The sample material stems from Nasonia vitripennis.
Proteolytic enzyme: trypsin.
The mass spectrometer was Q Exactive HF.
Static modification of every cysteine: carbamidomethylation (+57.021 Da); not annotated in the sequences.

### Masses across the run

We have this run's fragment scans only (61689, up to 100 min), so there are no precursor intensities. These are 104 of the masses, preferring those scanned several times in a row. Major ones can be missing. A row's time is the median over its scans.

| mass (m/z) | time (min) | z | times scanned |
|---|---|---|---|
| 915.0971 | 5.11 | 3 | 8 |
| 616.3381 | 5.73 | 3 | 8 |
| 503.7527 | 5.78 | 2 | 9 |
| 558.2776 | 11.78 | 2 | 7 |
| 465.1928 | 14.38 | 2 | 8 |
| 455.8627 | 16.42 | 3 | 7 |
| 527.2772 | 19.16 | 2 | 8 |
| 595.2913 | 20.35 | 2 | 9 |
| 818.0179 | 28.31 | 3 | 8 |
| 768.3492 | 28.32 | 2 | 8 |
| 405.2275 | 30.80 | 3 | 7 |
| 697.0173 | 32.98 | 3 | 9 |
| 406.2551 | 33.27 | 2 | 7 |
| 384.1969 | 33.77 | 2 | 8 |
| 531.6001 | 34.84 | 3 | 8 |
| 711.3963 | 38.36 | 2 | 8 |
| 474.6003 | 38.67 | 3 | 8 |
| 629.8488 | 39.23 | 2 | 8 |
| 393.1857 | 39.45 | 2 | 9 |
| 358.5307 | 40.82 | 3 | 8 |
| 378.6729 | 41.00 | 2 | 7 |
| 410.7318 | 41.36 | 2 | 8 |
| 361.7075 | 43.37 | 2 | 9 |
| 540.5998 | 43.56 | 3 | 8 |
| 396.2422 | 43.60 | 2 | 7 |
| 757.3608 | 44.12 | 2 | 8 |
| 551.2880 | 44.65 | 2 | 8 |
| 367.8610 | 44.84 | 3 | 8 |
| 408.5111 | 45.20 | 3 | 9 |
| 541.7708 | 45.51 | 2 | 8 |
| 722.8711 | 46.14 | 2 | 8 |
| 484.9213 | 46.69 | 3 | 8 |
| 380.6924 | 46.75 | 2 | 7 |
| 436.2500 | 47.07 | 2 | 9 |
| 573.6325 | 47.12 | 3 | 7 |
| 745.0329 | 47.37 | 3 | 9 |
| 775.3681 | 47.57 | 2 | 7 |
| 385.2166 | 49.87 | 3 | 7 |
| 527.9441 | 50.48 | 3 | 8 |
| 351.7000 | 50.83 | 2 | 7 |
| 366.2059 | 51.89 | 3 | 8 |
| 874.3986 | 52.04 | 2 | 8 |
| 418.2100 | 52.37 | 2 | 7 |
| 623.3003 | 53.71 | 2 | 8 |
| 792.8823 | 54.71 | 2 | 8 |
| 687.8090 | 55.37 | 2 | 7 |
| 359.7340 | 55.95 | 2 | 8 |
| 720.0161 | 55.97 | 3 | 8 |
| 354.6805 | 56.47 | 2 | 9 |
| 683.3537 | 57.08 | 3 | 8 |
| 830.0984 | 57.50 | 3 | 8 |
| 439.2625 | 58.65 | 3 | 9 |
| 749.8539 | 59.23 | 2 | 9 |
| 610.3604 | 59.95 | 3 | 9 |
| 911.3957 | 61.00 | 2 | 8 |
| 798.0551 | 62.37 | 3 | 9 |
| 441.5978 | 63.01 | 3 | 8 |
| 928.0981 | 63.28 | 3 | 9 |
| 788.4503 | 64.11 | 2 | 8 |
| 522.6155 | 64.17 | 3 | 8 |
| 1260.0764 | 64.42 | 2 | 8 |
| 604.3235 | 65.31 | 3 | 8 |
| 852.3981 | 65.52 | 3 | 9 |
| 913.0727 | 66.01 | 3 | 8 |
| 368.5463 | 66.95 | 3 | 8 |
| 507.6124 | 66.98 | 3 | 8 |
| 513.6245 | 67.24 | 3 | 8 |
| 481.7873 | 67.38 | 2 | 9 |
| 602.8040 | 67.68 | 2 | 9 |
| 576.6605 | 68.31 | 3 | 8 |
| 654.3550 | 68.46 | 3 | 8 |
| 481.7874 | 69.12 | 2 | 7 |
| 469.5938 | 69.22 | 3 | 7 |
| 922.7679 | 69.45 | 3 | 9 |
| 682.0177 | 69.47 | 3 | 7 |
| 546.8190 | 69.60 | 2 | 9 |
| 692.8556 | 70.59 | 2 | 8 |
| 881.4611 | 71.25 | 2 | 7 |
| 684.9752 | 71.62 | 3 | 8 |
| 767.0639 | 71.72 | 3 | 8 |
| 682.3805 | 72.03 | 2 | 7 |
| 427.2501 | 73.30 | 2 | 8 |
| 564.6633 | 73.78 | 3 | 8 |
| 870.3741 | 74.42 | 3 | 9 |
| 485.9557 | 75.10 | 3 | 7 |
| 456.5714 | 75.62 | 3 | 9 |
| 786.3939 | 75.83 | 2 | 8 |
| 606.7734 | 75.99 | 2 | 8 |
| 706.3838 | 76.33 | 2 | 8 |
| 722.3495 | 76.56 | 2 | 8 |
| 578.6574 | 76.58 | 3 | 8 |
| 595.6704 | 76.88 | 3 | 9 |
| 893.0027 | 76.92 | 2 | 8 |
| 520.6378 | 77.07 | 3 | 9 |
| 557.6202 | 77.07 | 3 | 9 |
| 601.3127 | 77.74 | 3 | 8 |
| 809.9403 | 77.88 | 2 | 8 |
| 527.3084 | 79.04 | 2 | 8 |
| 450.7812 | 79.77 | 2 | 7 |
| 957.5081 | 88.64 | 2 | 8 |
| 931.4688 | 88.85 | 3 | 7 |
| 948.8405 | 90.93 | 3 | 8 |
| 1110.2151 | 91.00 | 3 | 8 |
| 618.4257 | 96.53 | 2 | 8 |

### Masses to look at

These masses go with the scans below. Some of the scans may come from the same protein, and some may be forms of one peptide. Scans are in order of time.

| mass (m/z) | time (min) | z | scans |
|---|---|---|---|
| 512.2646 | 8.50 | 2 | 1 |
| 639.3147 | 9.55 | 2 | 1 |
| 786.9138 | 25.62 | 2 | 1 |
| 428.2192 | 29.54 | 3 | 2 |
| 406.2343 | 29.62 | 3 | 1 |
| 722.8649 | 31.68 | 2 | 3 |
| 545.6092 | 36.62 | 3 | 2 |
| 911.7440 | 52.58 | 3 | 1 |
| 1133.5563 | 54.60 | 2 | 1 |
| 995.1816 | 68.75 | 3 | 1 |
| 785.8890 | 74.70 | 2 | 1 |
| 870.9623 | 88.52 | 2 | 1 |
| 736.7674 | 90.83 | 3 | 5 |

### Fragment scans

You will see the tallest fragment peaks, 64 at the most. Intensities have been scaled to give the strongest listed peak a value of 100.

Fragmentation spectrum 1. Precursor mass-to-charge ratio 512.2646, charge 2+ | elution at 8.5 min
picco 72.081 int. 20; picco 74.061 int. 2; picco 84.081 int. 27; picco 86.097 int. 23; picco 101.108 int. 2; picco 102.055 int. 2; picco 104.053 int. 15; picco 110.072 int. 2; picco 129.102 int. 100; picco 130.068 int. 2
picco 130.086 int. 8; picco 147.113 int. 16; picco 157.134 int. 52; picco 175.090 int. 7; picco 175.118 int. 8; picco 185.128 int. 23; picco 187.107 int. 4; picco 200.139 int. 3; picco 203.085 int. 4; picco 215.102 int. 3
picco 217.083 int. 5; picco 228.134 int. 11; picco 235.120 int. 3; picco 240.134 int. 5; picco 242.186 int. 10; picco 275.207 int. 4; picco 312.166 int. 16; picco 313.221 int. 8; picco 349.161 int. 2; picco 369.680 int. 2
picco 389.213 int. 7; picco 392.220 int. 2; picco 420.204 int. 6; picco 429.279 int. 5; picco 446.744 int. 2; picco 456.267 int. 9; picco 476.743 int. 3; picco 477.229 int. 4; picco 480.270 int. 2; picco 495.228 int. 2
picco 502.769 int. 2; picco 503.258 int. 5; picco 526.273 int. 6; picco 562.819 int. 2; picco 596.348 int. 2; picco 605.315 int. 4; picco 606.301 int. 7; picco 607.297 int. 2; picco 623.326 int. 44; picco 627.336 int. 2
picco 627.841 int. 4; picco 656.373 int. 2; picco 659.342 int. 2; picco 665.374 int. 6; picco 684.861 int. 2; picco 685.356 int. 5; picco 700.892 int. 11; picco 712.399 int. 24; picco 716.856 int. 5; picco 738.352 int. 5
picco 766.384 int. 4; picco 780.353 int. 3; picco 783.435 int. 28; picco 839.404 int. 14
Top candidate: ALTDPHNQK
Est. probability: 99%
Also possible: none
Peak labels: y_1-H2O at 129.102 | a_2 at 157.134 | y_5 at 623.326 | K-NH3 immonium at 84.081 | L/I immonium at 86.097 | b_2 at 185.128 | y_5²⁺ at 312.166 | y_1 at 147.113 | y_7 at 839.404 | y_1-NH3 at 130.086 | y_3 at 389.213 | y_5-NH3 at 606.301 | y_7²⁺ at 420.204 | y_4 at 526.273 | y_6 at 738.352 | prec-H2O²⁺ at 503.258 | y_8²⁺ at 476.743 | T immonium at 74.061 | H immonium at 110.072 | y_6²⁺ at 369.680 | K immonium at 101.108 | internal-PHN at 349.161
Probable co-eluting peptide: IKAPADKGPK (2+), giving b_2 at 242.186 | b_3 at 313.221 | y_4 at 429.279 | y_7 at 712.399 | y_8 at 783.435

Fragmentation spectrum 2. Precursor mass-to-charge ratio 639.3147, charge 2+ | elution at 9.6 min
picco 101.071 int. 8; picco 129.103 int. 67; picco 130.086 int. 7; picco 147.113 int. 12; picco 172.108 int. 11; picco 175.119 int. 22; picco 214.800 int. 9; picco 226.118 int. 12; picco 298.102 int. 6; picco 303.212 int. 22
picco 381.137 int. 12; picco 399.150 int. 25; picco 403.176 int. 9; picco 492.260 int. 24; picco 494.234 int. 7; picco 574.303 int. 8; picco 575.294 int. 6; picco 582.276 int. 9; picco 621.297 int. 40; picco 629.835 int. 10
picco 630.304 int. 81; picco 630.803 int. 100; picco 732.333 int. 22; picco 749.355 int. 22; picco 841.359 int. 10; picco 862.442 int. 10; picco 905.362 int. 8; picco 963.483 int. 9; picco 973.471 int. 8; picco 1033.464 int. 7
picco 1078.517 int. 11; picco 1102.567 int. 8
Top candidate: QADTLQEGCKK
Est. probability: 99%
Also possible: none
Peak labels: prec-NH3²⁺ at 630.803 | prec-H2O²⁺ at 630.304 | y_1-H2O at 129.103 | y_5 at 621.297 | b_4-NH3 at 399.150 | y_4 at 492.260 | y_6-NH3 at 732.333 | y_6 at 749.355 | y_1 at 147.113 | y_9 at 1078.517 | a_2 at 172.108 | y_7 at 862.442 | y_8 at 963.483 | a_1 at 101.071 | y_1-NH3 at 130.086 | b_3-NH3 at 298.102

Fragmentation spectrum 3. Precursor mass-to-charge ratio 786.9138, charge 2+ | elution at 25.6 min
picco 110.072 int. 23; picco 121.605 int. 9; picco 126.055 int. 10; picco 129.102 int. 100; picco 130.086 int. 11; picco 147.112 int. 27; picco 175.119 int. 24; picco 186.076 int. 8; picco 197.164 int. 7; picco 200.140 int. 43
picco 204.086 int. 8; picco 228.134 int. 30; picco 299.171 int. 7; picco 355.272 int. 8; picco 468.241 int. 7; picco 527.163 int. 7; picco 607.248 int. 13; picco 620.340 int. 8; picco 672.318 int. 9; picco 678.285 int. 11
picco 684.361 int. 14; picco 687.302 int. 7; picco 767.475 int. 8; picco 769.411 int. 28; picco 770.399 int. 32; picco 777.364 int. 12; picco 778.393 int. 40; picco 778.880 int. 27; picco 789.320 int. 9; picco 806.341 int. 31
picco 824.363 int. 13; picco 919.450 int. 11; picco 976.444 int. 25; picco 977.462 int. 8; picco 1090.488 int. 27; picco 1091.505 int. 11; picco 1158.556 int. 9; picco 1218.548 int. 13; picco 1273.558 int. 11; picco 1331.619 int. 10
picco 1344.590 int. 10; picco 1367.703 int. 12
Top candidate: KLLQNGIQAGGCGEK
Est. probability: 99%
Also possible: none
Peak labels: y_1-H2O at 129.102 | prec-NH3²⁺ at 778.393 | y_8 at 806.341 | y_11 at 1090.488 | y_1 at 147.112 | y_10 at 976.444 | y_6 at 607.248 | y_12 at 1218.548 | y_7 at 678.285 | y_1-NH3 at 130.086 | y_13 at 1331.619 | y_8-NH3 at 789.320 | b_7 at 767.475 | b_3 at 355.272 | internal-GIQ at 299.171

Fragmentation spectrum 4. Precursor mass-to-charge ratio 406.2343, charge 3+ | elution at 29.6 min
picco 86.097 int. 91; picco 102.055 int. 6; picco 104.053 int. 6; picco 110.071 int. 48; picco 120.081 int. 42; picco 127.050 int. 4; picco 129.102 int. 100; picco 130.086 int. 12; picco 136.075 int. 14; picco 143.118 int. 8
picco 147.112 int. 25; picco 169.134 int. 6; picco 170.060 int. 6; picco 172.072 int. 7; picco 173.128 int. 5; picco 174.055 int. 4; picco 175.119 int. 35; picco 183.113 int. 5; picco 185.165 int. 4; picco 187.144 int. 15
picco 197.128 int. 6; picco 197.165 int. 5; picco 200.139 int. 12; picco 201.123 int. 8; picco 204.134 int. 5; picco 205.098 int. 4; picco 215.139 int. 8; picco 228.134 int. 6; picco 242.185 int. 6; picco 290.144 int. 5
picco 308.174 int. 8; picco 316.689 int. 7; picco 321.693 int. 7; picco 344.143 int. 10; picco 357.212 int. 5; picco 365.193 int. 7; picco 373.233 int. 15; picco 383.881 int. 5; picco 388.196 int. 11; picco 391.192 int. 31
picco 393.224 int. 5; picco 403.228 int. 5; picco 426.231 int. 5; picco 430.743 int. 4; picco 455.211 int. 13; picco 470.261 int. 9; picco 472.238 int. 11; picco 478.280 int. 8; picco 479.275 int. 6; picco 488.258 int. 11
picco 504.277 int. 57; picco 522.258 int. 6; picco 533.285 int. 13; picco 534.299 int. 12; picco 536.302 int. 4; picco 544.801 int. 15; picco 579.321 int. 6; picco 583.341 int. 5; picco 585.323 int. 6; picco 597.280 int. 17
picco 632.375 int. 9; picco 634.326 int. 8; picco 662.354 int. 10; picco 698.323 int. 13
Top candidate: KLDDLKITDR
Est. probability: 99%
Also possible: none
Peak labels: L/I immonium at 86.097 | y_4 at 504.277 | y_1 at 175.119 | y_3 at 391.192 | y_9²⁺ at 544.801 | y_6²⁺ at 373.233 | b_4-NH3 at 455.211 | y_8²⁺ at 488.258 | b_4 at 472.238 | internal-LDD at 344.143 | y_5 at 632.375 | y_5-NH3²⁺ at 308.174 | y_5²⁺ at 316.689 | b_2 at 242.185 | b_5 at 585.323 | y_2 at 290.144 | b_3 at 357.212 | y_7²⁺ at 430.743

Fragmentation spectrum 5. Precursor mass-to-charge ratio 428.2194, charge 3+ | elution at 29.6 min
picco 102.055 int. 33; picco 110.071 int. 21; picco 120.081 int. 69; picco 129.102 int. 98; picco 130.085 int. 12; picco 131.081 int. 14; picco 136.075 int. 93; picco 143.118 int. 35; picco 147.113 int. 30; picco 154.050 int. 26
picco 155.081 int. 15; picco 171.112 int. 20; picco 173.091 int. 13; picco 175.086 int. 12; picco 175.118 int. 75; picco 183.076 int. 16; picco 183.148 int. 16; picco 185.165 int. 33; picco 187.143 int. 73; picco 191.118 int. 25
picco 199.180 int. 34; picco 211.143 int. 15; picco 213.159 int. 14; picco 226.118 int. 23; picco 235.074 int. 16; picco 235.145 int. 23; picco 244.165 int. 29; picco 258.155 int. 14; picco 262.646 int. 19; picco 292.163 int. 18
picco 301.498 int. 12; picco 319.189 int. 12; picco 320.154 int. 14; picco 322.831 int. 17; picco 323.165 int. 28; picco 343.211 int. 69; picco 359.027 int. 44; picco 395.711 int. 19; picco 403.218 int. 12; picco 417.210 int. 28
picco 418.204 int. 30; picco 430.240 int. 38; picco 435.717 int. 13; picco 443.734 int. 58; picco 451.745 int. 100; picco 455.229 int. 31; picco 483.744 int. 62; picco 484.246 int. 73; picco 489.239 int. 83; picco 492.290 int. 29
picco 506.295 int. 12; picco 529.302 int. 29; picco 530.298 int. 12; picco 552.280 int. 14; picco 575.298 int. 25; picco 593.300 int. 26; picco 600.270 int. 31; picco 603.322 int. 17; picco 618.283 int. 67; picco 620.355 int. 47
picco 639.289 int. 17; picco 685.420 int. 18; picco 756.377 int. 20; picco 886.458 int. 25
Top candidate: YKYPLEANER
Est. probability: 99%
Also possible: none
Peak labels: Y immonium at 136.075 | y_4 at 489.239 | y_1 at 175.118 | y_5 at 618.283 | E immonium at 102.055 | b_3 at 455.229 | y_5-H2O at 600.270 | y_3 at 418.204 | b_2 at 292.163 | b_4 at 552.280

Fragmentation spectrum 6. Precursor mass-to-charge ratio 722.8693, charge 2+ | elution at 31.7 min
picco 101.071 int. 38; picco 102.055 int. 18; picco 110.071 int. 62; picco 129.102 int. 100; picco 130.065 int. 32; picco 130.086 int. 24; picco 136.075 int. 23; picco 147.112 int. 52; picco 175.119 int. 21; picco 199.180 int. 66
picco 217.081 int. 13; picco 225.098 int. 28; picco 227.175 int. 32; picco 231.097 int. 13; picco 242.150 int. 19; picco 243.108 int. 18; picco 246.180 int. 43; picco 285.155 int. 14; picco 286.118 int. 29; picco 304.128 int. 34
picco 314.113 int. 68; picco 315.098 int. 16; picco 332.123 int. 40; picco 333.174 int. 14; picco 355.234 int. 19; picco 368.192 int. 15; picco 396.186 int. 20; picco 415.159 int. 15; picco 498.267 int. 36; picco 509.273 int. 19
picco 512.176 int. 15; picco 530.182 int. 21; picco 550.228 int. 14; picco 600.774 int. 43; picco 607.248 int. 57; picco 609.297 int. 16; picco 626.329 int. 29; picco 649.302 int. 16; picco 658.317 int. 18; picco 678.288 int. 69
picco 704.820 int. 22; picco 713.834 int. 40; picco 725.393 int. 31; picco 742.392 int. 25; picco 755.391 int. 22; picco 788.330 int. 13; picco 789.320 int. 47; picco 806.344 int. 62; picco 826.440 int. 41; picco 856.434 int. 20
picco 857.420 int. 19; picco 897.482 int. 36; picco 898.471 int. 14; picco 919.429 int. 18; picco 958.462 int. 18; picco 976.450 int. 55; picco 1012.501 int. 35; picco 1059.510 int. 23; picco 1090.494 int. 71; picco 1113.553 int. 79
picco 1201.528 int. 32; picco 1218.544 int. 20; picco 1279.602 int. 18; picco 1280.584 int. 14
Against scan 3, the neutral mass is about 128.09 Da lighter. The peaks in common include that scan's y_1, y_6, y_7, y_8, y_10, y_11 and y_12.
Top candidate: LLQNGIQAGGCGEK
Est. probability: 90%
Also possible: none
Peak labels: y_1-H2O at 129.102 | y_11 at 1090.494 | y_7 at 678.288 | a_2 at 199.180 | y_8 at 806.344 | y_6 at 607.248 | y_10 at 976.450 | y_1 at 147.112 | y_8-NH3 at 789.320 | y_12-H2O²⁺ at 600.774 | Q immonium at 101.071 | y_12-NH3 at 1201.528 | b_2 at 227.175 | y_1-NH3 at 130.086 | y_12 at 1218.544 | b_5-NH3 at 509.273 | b_3 at 355.234 | y_9 at 919.429 | E immonium at 102.055 | y_3 at 333.174 | internal-NGI at 285.155 | y_5 at 550.228 | y_8-H2O at 788.330
Probable co-eluting peptide: HSGM(+15.99)SEDKGYTTDYYLQR (3+), giving y_1 at 175.119 | b_2 at 225.098 | y_5 at 742.392 | y_7 at 958.462 | y_8 at 1059.510 | y_10 at 1279.602

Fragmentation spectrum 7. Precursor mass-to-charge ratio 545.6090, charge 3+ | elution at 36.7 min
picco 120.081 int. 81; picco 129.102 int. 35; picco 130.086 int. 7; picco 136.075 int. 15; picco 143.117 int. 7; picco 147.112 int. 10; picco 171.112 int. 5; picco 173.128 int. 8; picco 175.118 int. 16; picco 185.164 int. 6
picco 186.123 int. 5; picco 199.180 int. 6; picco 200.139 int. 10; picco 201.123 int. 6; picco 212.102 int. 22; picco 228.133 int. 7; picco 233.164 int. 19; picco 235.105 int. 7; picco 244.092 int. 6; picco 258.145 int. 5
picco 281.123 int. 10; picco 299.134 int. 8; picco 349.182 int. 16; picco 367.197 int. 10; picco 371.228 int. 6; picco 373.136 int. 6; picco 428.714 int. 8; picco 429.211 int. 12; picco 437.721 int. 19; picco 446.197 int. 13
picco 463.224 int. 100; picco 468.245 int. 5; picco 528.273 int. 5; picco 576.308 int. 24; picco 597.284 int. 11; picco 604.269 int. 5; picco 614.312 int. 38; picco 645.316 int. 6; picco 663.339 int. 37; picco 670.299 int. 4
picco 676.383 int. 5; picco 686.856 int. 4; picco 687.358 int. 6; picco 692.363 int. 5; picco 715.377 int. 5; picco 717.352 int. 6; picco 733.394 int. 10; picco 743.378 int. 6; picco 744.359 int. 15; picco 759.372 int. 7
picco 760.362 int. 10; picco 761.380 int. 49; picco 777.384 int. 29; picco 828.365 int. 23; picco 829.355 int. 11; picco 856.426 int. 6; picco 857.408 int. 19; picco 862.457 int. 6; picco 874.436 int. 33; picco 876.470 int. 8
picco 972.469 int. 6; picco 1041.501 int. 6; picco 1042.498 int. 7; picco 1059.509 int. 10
Top candidate: KLENEFPNSINSSR
Est. probability: 99%
Also possible: none
Peak labels: y_4 at 463.224 | F immonium at 120.081 | b_6 at 761.380 | b_5 at 614.312 | y_6 at 663.339 | y_8 at 874.436 | y_7 at 777.384 | y_5 at 576.308 | internal-PN at 212.102 | y_8²⁺ at 437.721 | y_8-NH3 at 857.408 | y_1 at 175.118 | y_3 at 349.182 | b_6-NH3 at 744.359 | y_4-NH3 at 446.197 | y_8-NH3²⁺ at 429.211 | b_5-NH3 at 597.284 | internal-IN-CO at 200.139 | b_9 at 1059.509 | y_7-NH3 at 760.362 | internal-PNS-H2O at 281.123 | internal-SI-CO at 173.128 | y_8-H2O²⁺ at 428.714 | internal-PNS at 299.134 | y_7-H2O at 759.372 | internal-IN at 228.133 | b_9-H2O+i at 1042.498 | b_8 at 972.469 | b_9-H2O at 1041.501 | internal-EN at 244.092 | internal-ENE at 373.136 | y_8-H2O at 856.426 | internal-SI at 201.123 | b_3 at 371.228 | b_4-NH3 at 468.245

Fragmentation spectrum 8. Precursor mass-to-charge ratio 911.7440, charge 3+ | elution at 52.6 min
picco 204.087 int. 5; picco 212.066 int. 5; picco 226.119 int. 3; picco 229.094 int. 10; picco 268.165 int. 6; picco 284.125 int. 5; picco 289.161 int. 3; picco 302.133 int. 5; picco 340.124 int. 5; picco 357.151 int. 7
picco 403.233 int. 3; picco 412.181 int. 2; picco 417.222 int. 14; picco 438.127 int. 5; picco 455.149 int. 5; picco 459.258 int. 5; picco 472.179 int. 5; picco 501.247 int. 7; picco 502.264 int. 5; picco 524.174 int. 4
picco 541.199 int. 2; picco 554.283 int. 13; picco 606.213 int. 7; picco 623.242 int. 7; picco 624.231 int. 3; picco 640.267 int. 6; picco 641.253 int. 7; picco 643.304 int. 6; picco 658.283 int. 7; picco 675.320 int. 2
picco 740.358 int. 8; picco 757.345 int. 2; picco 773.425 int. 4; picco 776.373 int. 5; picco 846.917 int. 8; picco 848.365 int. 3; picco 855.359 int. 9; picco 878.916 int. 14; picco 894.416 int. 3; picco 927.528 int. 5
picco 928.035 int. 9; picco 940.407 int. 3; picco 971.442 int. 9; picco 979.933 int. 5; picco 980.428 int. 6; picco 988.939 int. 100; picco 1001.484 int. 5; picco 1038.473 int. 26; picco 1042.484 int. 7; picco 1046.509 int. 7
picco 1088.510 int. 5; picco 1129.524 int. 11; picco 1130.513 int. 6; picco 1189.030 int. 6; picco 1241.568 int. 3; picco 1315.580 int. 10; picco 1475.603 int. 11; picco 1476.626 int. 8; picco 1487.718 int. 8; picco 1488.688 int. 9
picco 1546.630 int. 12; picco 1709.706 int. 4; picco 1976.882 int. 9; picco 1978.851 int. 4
Top candidate: NNQDSVVPGLYACGESACASVHGANR
Est. probability: 99%
Also possible: none
Peak labels: y_19²⁺ at 988.939 | y_20²⁺ at 1038.473 | y_4 at 417.222 | y_5 at 554.283 | y_15 at 1546.630 | y_11 at 1129.524 | y_14 at 1475.603 | y_13 at 1315.580 | b_2 at 229.094 | y_16²⁺ at 855.359 | y_9 at 971.442 | y_19 at 1976.882 | b_3 at 357.151 | b_6 at 658.283 | y_10 at 1042.484 | b_6-NH3 at 641.253 | y_19-NH3²⁺ at 980.428 | internal-PGL at 268.165 | b_6-H2O at 640.267 | y_23²⁺ at 1189.030 | b_4-NH3 at 455.149 | b_2-NH3 at 212.066 | b_4 at 472.179 | b_3-NH3 at 340.124 | internal-PGLYA at 502.264 | y_19-H2O²⁺ at 979.933 | internal-DSV at 302.133 | internal-DSV-H2O at 284.125 | y_16 at 1709.706 | y_2 at 289.161 | y_18²⁺ at 940.407 | b_12-NH3 at 1241.568 | b_5-H2O at 541.199 | b_7 at 757.345

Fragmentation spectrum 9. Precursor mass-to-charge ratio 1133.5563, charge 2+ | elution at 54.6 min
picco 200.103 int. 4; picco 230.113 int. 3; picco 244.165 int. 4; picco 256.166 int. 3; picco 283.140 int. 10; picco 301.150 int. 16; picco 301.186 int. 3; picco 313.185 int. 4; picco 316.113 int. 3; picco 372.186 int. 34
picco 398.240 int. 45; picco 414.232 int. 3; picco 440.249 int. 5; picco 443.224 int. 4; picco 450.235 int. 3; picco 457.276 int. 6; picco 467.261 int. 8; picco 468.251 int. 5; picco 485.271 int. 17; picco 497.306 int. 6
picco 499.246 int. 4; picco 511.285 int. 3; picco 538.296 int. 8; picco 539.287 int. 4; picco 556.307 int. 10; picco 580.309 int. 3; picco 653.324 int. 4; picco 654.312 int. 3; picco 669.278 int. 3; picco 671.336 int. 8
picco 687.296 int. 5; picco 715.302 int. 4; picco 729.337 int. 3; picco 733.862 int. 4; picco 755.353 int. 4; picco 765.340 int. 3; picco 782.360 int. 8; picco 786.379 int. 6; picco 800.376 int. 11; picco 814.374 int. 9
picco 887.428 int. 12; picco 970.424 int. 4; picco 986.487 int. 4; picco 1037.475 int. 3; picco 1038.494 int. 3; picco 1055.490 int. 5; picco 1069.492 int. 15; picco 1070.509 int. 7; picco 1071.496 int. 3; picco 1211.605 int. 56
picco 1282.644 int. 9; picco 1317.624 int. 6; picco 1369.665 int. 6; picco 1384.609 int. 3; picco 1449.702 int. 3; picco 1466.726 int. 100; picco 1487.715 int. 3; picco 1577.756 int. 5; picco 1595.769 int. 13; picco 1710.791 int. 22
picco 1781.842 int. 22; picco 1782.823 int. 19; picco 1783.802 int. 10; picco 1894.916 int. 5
Top candidate: ATQALADEPSAPQVTCEVPGPK
Est. probability: 99%
Also possible: none
Peak labels: y_14 at 1466.726 | y_11 at 1211.605 | y_4 at 398.240 | b_4 at 372.186 | y_17 at 1781.842 | y_16 at 1710.791 | b_5 at 485.271 | b_3 at 301.150 | y_15 at 1595.769 | y_8 at 887.428 | b_8 at 800.376 | b_6 at 556.307 | b_3-H2O at 283.140 | y_12 at 1282.644 | b_6-H2O at 538.296 | b_8-H2O at 782.360 | b_7 at 671.336 | b_5-H2O at 467.261 | a_5 at 457.276 | y_5 at 497.306 | y_7 at 786.379 | y_13 at 1369.665 | b_11 at 1055.490 | y_18 at 1894.916 | y_15-H2O at 1577.756 | b_7-H2O at 653.324 | y_14²⁺ at 733.862 | internal-PQVTCE at 715.302 | internal-QAL at 313.185 | y_9 at 986.487 | internal-QA at 200.103 | y_2 at 244.165 | internal-PSAPQV at 580.309 | b_7-NH3 at 654.312 | internal-ADE at 316.113 | y_14-NH3 at 1449.702 | internal-TQAL at 414.232 | internal-ALA at 256.166 | internal-TQ at 230.113 | y_3 at 301.186

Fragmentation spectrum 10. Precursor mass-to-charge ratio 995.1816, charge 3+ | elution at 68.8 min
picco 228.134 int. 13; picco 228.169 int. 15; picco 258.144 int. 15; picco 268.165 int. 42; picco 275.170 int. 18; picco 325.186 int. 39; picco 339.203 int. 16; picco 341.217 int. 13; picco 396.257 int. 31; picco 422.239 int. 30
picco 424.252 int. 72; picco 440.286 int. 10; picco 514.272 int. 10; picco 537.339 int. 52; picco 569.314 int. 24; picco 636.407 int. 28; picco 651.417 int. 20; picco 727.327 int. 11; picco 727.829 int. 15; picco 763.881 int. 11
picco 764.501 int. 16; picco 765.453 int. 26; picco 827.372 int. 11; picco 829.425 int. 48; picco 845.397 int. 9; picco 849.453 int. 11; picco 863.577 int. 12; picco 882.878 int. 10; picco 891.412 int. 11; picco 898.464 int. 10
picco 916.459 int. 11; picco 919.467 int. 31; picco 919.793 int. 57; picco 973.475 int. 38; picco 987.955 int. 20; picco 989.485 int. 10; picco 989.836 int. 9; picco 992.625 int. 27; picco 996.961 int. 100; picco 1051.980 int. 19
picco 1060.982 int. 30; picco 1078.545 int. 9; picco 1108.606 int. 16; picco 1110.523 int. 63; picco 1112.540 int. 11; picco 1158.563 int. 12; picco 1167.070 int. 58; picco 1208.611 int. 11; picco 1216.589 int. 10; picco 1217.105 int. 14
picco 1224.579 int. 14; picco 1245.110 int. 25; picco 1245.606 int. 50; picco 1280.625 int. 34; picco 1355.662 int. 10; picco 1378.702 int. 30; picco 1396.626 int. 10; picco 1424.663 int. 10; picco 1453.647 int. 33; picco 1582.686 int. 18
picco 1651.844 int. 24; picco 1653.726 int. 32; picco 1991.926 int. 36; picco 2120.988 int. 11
Top candidate: KVPVAGVIVEPIQAEGGDNHGSPYFFQK
Est. probability: 99%
Also possible: none
Peak labels: internal-PVAGV at 424.252 | y_9 at 1110.523 | y_21²⁺ at 1167.070 | internal-PVAGVI at 537.339 | y_23²⁺+i at 1245.606 | y_6 at 829.425 | b_6-NH3²⁺ at 268.165 | internal-PVAG at 325.186 | y_8 at 973.475 | y_18 at 1991.926 | y_24²⁺ at 1280.625 | y_13 at 1453.647 | y_15 at 1653.726 | y_19²⁺ at 1060.982 | y_3 at 422.239 | y_26²⁺ at 1378.702 | b_10 at 992.625 | y_23²⁺ at 1245.110 | y_4 at 569.314 | b_7 at 651.417 | y_18-NH3²⁺ at 987.955 | y_19-H2O²⁺ at 1051.980 | y_14 at 1582.686 | y_2 at 275.170 | internal-PIQ at 339.203 | b_8 at 764.501 | y_2-NH3 at 258.144 | b_2 at 228.169 | y_13²⁺+i at 727.829 | y_10 at 1224.579 | internal-VAG at 228.134 | internal-AGVI at 341.217 | b_9 at 863.577 | y_21-NH3²⁺ at 1158.563 | y_19 at 2120.988 | y_7 at 916.459 | y_15²⁺ at 827.372 | y_13²⁺ at 727.327 | y_16²⁺ at 891.412 | y_12 at 1396.626 | y_22²⁺ at 1216.589 | y_16-NH3²⁺ at 882.878

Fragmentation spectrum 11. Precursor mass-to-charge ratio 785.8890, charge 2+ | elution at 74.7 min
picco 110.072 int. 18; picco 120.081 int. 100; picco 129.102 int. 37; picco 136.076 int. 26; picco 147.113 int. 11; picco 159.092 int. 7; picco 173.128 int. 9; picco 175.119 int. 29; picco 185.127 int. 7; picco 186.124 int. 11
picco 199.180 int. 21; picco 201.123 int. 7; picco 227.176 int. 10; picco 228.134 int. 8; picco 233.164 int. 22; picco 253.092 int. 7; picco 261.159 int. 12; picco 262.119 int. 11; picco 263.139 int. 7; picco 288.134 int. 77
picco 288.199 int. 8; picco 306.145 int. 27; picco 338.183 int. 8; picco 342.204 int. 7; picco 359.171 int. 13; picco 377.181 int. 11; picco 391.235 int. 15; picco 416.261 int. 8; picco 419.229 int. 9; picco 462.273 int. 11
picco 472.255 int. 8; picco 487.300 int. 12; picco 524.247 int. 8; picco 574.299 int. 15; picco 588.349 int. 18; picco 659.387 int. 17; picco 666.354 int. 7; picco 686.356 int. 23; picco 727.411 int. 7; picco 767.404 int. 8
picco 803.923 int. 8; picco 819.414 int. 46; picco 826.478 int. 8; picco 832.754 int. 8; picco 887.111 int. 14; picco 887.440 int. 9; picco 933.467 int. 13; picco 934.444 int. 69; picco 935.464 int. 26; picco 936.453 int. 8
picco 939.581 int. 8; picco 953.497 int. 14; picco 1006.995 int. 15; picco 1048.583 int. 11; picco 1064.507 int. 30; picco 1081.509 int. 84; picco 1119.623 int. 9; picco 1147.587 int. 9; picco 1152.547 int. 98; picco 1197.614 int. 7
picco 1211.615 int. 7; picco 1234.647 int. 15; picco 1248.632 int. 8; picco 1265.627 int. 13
Top candidate: GTFIAFDCATAQLR
Est. probability: 99%
Also possible: none
Peak labels: F immonium at 120.081 | y_10 at 1152.547 | y_9 at 1081.509 | b_3-H2O at 288.134 | y_8 at 934.444 | y_7 at 819.414 | y_1 at 175.119 | b_3 at 306.145 | internal-FI-CO at 233.164 | y_5 at 588.349 | y_6 at 659.387 | a_4 at 391.235 | y_11 at 1265.627 | y_4 at 487.300 | internal-FI at 261.159 | b_4 at 419.229 | y_2 at 288.199 | y_3 at 416.261 | b_5-H2O at 472.255 | internal-IA at 185.127
Probable co-eluting peptide: SLHDALCVLTSTVR (2+), giving b_2 at 201.123 | b_3 at 338.183 | b_5 at 524.247 | y_9 at 1048.583 | y_10 at 1119.623 | y_11 at 1234.647

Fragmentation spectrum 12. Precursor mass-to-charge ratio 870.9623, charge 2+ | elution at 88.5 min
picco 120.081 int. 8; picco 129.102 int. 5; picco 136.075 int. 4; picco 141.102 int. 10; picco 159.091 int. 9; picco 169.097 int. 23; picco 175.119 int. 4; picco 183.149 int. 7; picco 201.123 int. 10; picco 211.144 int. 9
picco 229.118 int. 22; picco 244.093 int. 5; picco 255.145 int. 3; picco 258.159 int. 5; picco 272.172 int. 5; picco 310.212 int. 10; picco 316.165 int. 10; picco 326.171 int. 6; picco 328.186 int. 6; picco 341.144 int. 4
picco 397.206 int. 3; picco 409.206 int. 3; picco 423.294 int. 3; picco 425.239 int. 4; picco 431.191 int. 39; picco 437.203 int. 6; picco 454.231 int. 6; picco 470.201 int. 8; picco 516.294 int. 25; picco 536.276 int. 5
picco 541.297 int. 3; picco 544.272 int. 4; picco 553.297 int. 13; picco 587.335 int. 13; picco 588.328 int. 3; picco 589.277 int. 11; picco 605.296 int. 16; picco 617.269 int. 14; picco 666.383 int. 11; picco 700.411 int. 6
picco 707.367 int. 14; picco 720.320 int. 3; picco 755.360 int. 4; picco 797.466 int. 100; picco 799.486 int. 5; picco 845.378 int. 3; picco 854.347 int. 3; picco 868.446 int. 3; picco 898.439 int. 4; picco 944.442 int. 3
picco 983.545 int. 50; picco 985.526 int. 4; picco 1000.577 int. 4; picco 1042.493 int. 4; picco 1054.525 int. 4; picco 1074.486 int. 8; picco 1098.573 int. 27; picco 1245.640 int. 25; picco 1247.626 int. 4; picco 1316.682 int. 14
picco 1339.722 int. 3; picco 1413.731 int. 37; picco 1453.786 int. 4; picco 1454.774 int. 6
Top candidate: IDVPAFDWPIAPFPR
Est. probability: 99%
Also possible: none
Peak labels: y_7 at 797.466 | y_8 at 983.545 | internal-PAFD at 431.191 | y_12 at 1413.731 | y_9 at 1098.573 | y_4 at 516.294 | y_10 at 1245.640 | internal-PA at 169.097 | b_2 at 229.118 | y_11 at 1316.682 | internal-PAFDW at 617.269 | y_12²⁺ at 707.367 | y_5 at 587.335 | internal-PA-CO at 141.102 | internal-PAF at 316.165 | a_2 at 201.123 | W immonium at 159.091 | internal-PI at 211.144 | F immonium at 120.081 | internal-PI-CO at 183.149 | y_6 at 700.411 | b_3 at 328.186 | y_2 at 272.172 | b_4 at 425.239 | y_1 at 175.119 | b_8 at 944.442 | y_2-NH3 at 255.145

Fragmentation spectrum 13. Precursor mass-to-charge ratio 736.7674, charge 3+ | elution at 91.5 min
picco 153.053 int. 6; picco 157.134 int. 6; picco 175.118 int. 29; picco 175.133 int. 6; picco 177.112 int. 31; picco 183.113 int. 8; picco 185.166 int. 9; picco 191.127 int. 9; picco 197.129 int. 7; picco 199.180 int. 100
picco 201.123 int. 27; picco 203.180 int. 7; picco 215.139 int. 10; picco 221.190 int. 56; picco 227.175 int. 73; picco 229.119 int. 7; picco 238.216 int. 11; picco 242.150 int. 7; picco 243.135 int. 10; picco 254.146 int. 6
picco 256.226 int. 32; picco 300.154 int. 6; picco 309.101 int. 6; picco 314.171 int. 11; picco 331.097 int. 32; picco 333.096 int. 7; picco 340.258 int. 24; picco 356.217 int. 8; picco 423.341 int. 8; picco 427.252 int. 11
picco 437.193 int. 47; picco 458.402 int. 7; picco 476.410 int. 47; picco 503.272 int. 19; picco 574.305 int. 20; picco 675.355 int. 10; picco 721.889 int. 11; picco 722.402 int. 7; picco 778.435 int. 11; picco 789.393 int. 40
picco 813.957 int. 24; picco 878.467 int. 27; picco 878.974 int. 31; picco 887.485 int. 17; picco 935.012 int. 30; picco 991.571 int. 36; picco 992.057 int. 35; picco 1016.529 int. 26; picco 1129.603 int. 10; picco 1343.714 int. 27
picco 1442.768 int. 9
Top candidate: LILLEAIVDVIEKENLLDR
Est. probability: 99%
Also possible: none
Peak labels: a_2 at 199.180 | b_2 at 227.175 | y_17²⁺ at 991.571 | y_15²⁺+i at 878.974 | y_16²⁺ at 935.012 | y_1 at 175.118 | y_11 at 1343.714 | internal-LD-CO at 201.123 | y_15²⁺ at 878.467 | y_8 at 1016.529 | b_3 at 340.258 | y_14²⁺ at 813.957 | y_7 at 887.485 | y_12²⁺ at 721.889 | internal-LLEA at 427.252 | y_13²⁺ at 778.435 | internal-LEA at 314.171 | y_9 at 1129.603 | y_12 at 1442.768 | internal-LLE at 356.217 | internal-LD at 229.119

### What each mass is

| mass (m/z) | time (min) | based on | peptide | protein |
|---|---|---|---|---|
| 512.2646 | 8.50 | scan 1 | ALTDPHNQK | (S)-3-amino-2-methylpropionate transaminase (A0A7M7LMN5) |
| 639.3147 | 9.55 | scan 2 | QADTLQEGCKK | Succinate dehydrogenase [ubiquinone] flavoprotein subunit, mitochondrial (A0A7M6UDF0) |
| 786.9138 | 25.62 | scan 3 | KLLQNGIQAGGCGEK | (S)-3-amino-2-methylpropionate transaminase (A0A7M7LMN5) |
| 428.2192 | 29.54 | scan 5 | YKYPLEANER | (S)-3-amino-2-methylpropionate transaminase (A0A7M7LMN5) |
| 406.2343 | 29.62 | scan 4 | KLDDLKITDR | Succinate dehydrogenase [ubiquinone] flavoprotein subunit, mitochondrial (A0A7M6UDF0) |
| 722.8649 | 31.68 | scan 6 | LLQNGIQAGGCGEK | (S)-3-amino-2-methylpropionate transaminase (A0A7M7LMN5) |
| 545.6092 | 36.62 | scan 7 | KLENEFPNSINSSR | (S)-3-amino-2-methylpropionate transaminase (A0A7M7LMN5) |
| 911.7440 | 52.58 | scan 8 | NNQDSVVPGLYACGESACASVHGANR | Succinate dehydrogenase [ubiquinone] flavoprotein subunit, mitochondrial (A0A7M6UDF0) |
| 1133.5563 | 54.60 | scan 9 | ATQALADEPSAPQVTCEVPGPK | (S)-3-amino-2-methylpropionate transaminase (A0A7M7LMN5) |
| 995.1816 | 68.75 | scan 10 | KVPVAGVIVEPIQAEGGDNHGSPYFFQK | (S)-3-amino-2-methylpropionate transaminase (A0A7M7LMN5) |
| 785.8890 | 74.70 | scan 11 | GTFIAFDCATAQLR | (S)-3-amino-2-methylpropionate transaminase (A0A7M7LMN5) |
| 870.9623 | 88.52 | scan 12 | IDVPAFDWPIAPFPR | (S)-3-amino-2-methylpropionate transaminase (A0A7M7LMN5) |
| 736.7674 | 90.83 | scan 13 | LILLEAIVDVIEKENLLDR | (S)-3-amino-2-methylpropionate transaminase (A0A7M7LMN5) |

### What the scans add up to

- Scans 1, 3, 5, 6, 7, 9, 10, 11, 12 and 13: 10 peptides of (S)-3-amino-2-methylpropionate transaminase (A0A7M7LMN5). These scans cover residues 22-43, 104-112, 227-251, 276-303, 381-399, 413-426, 429-442 and 448-462 of its 490 residues.
- Scans 2, 4 and 8: 3 peptides of Succinate dehydrogenase [ubiquinone] flavoprotein subunit, mitochondrial (100119074, A0A7M6UDF0). These scans cover residues 423-448, 525-535 and 542-551 of its 661 residues.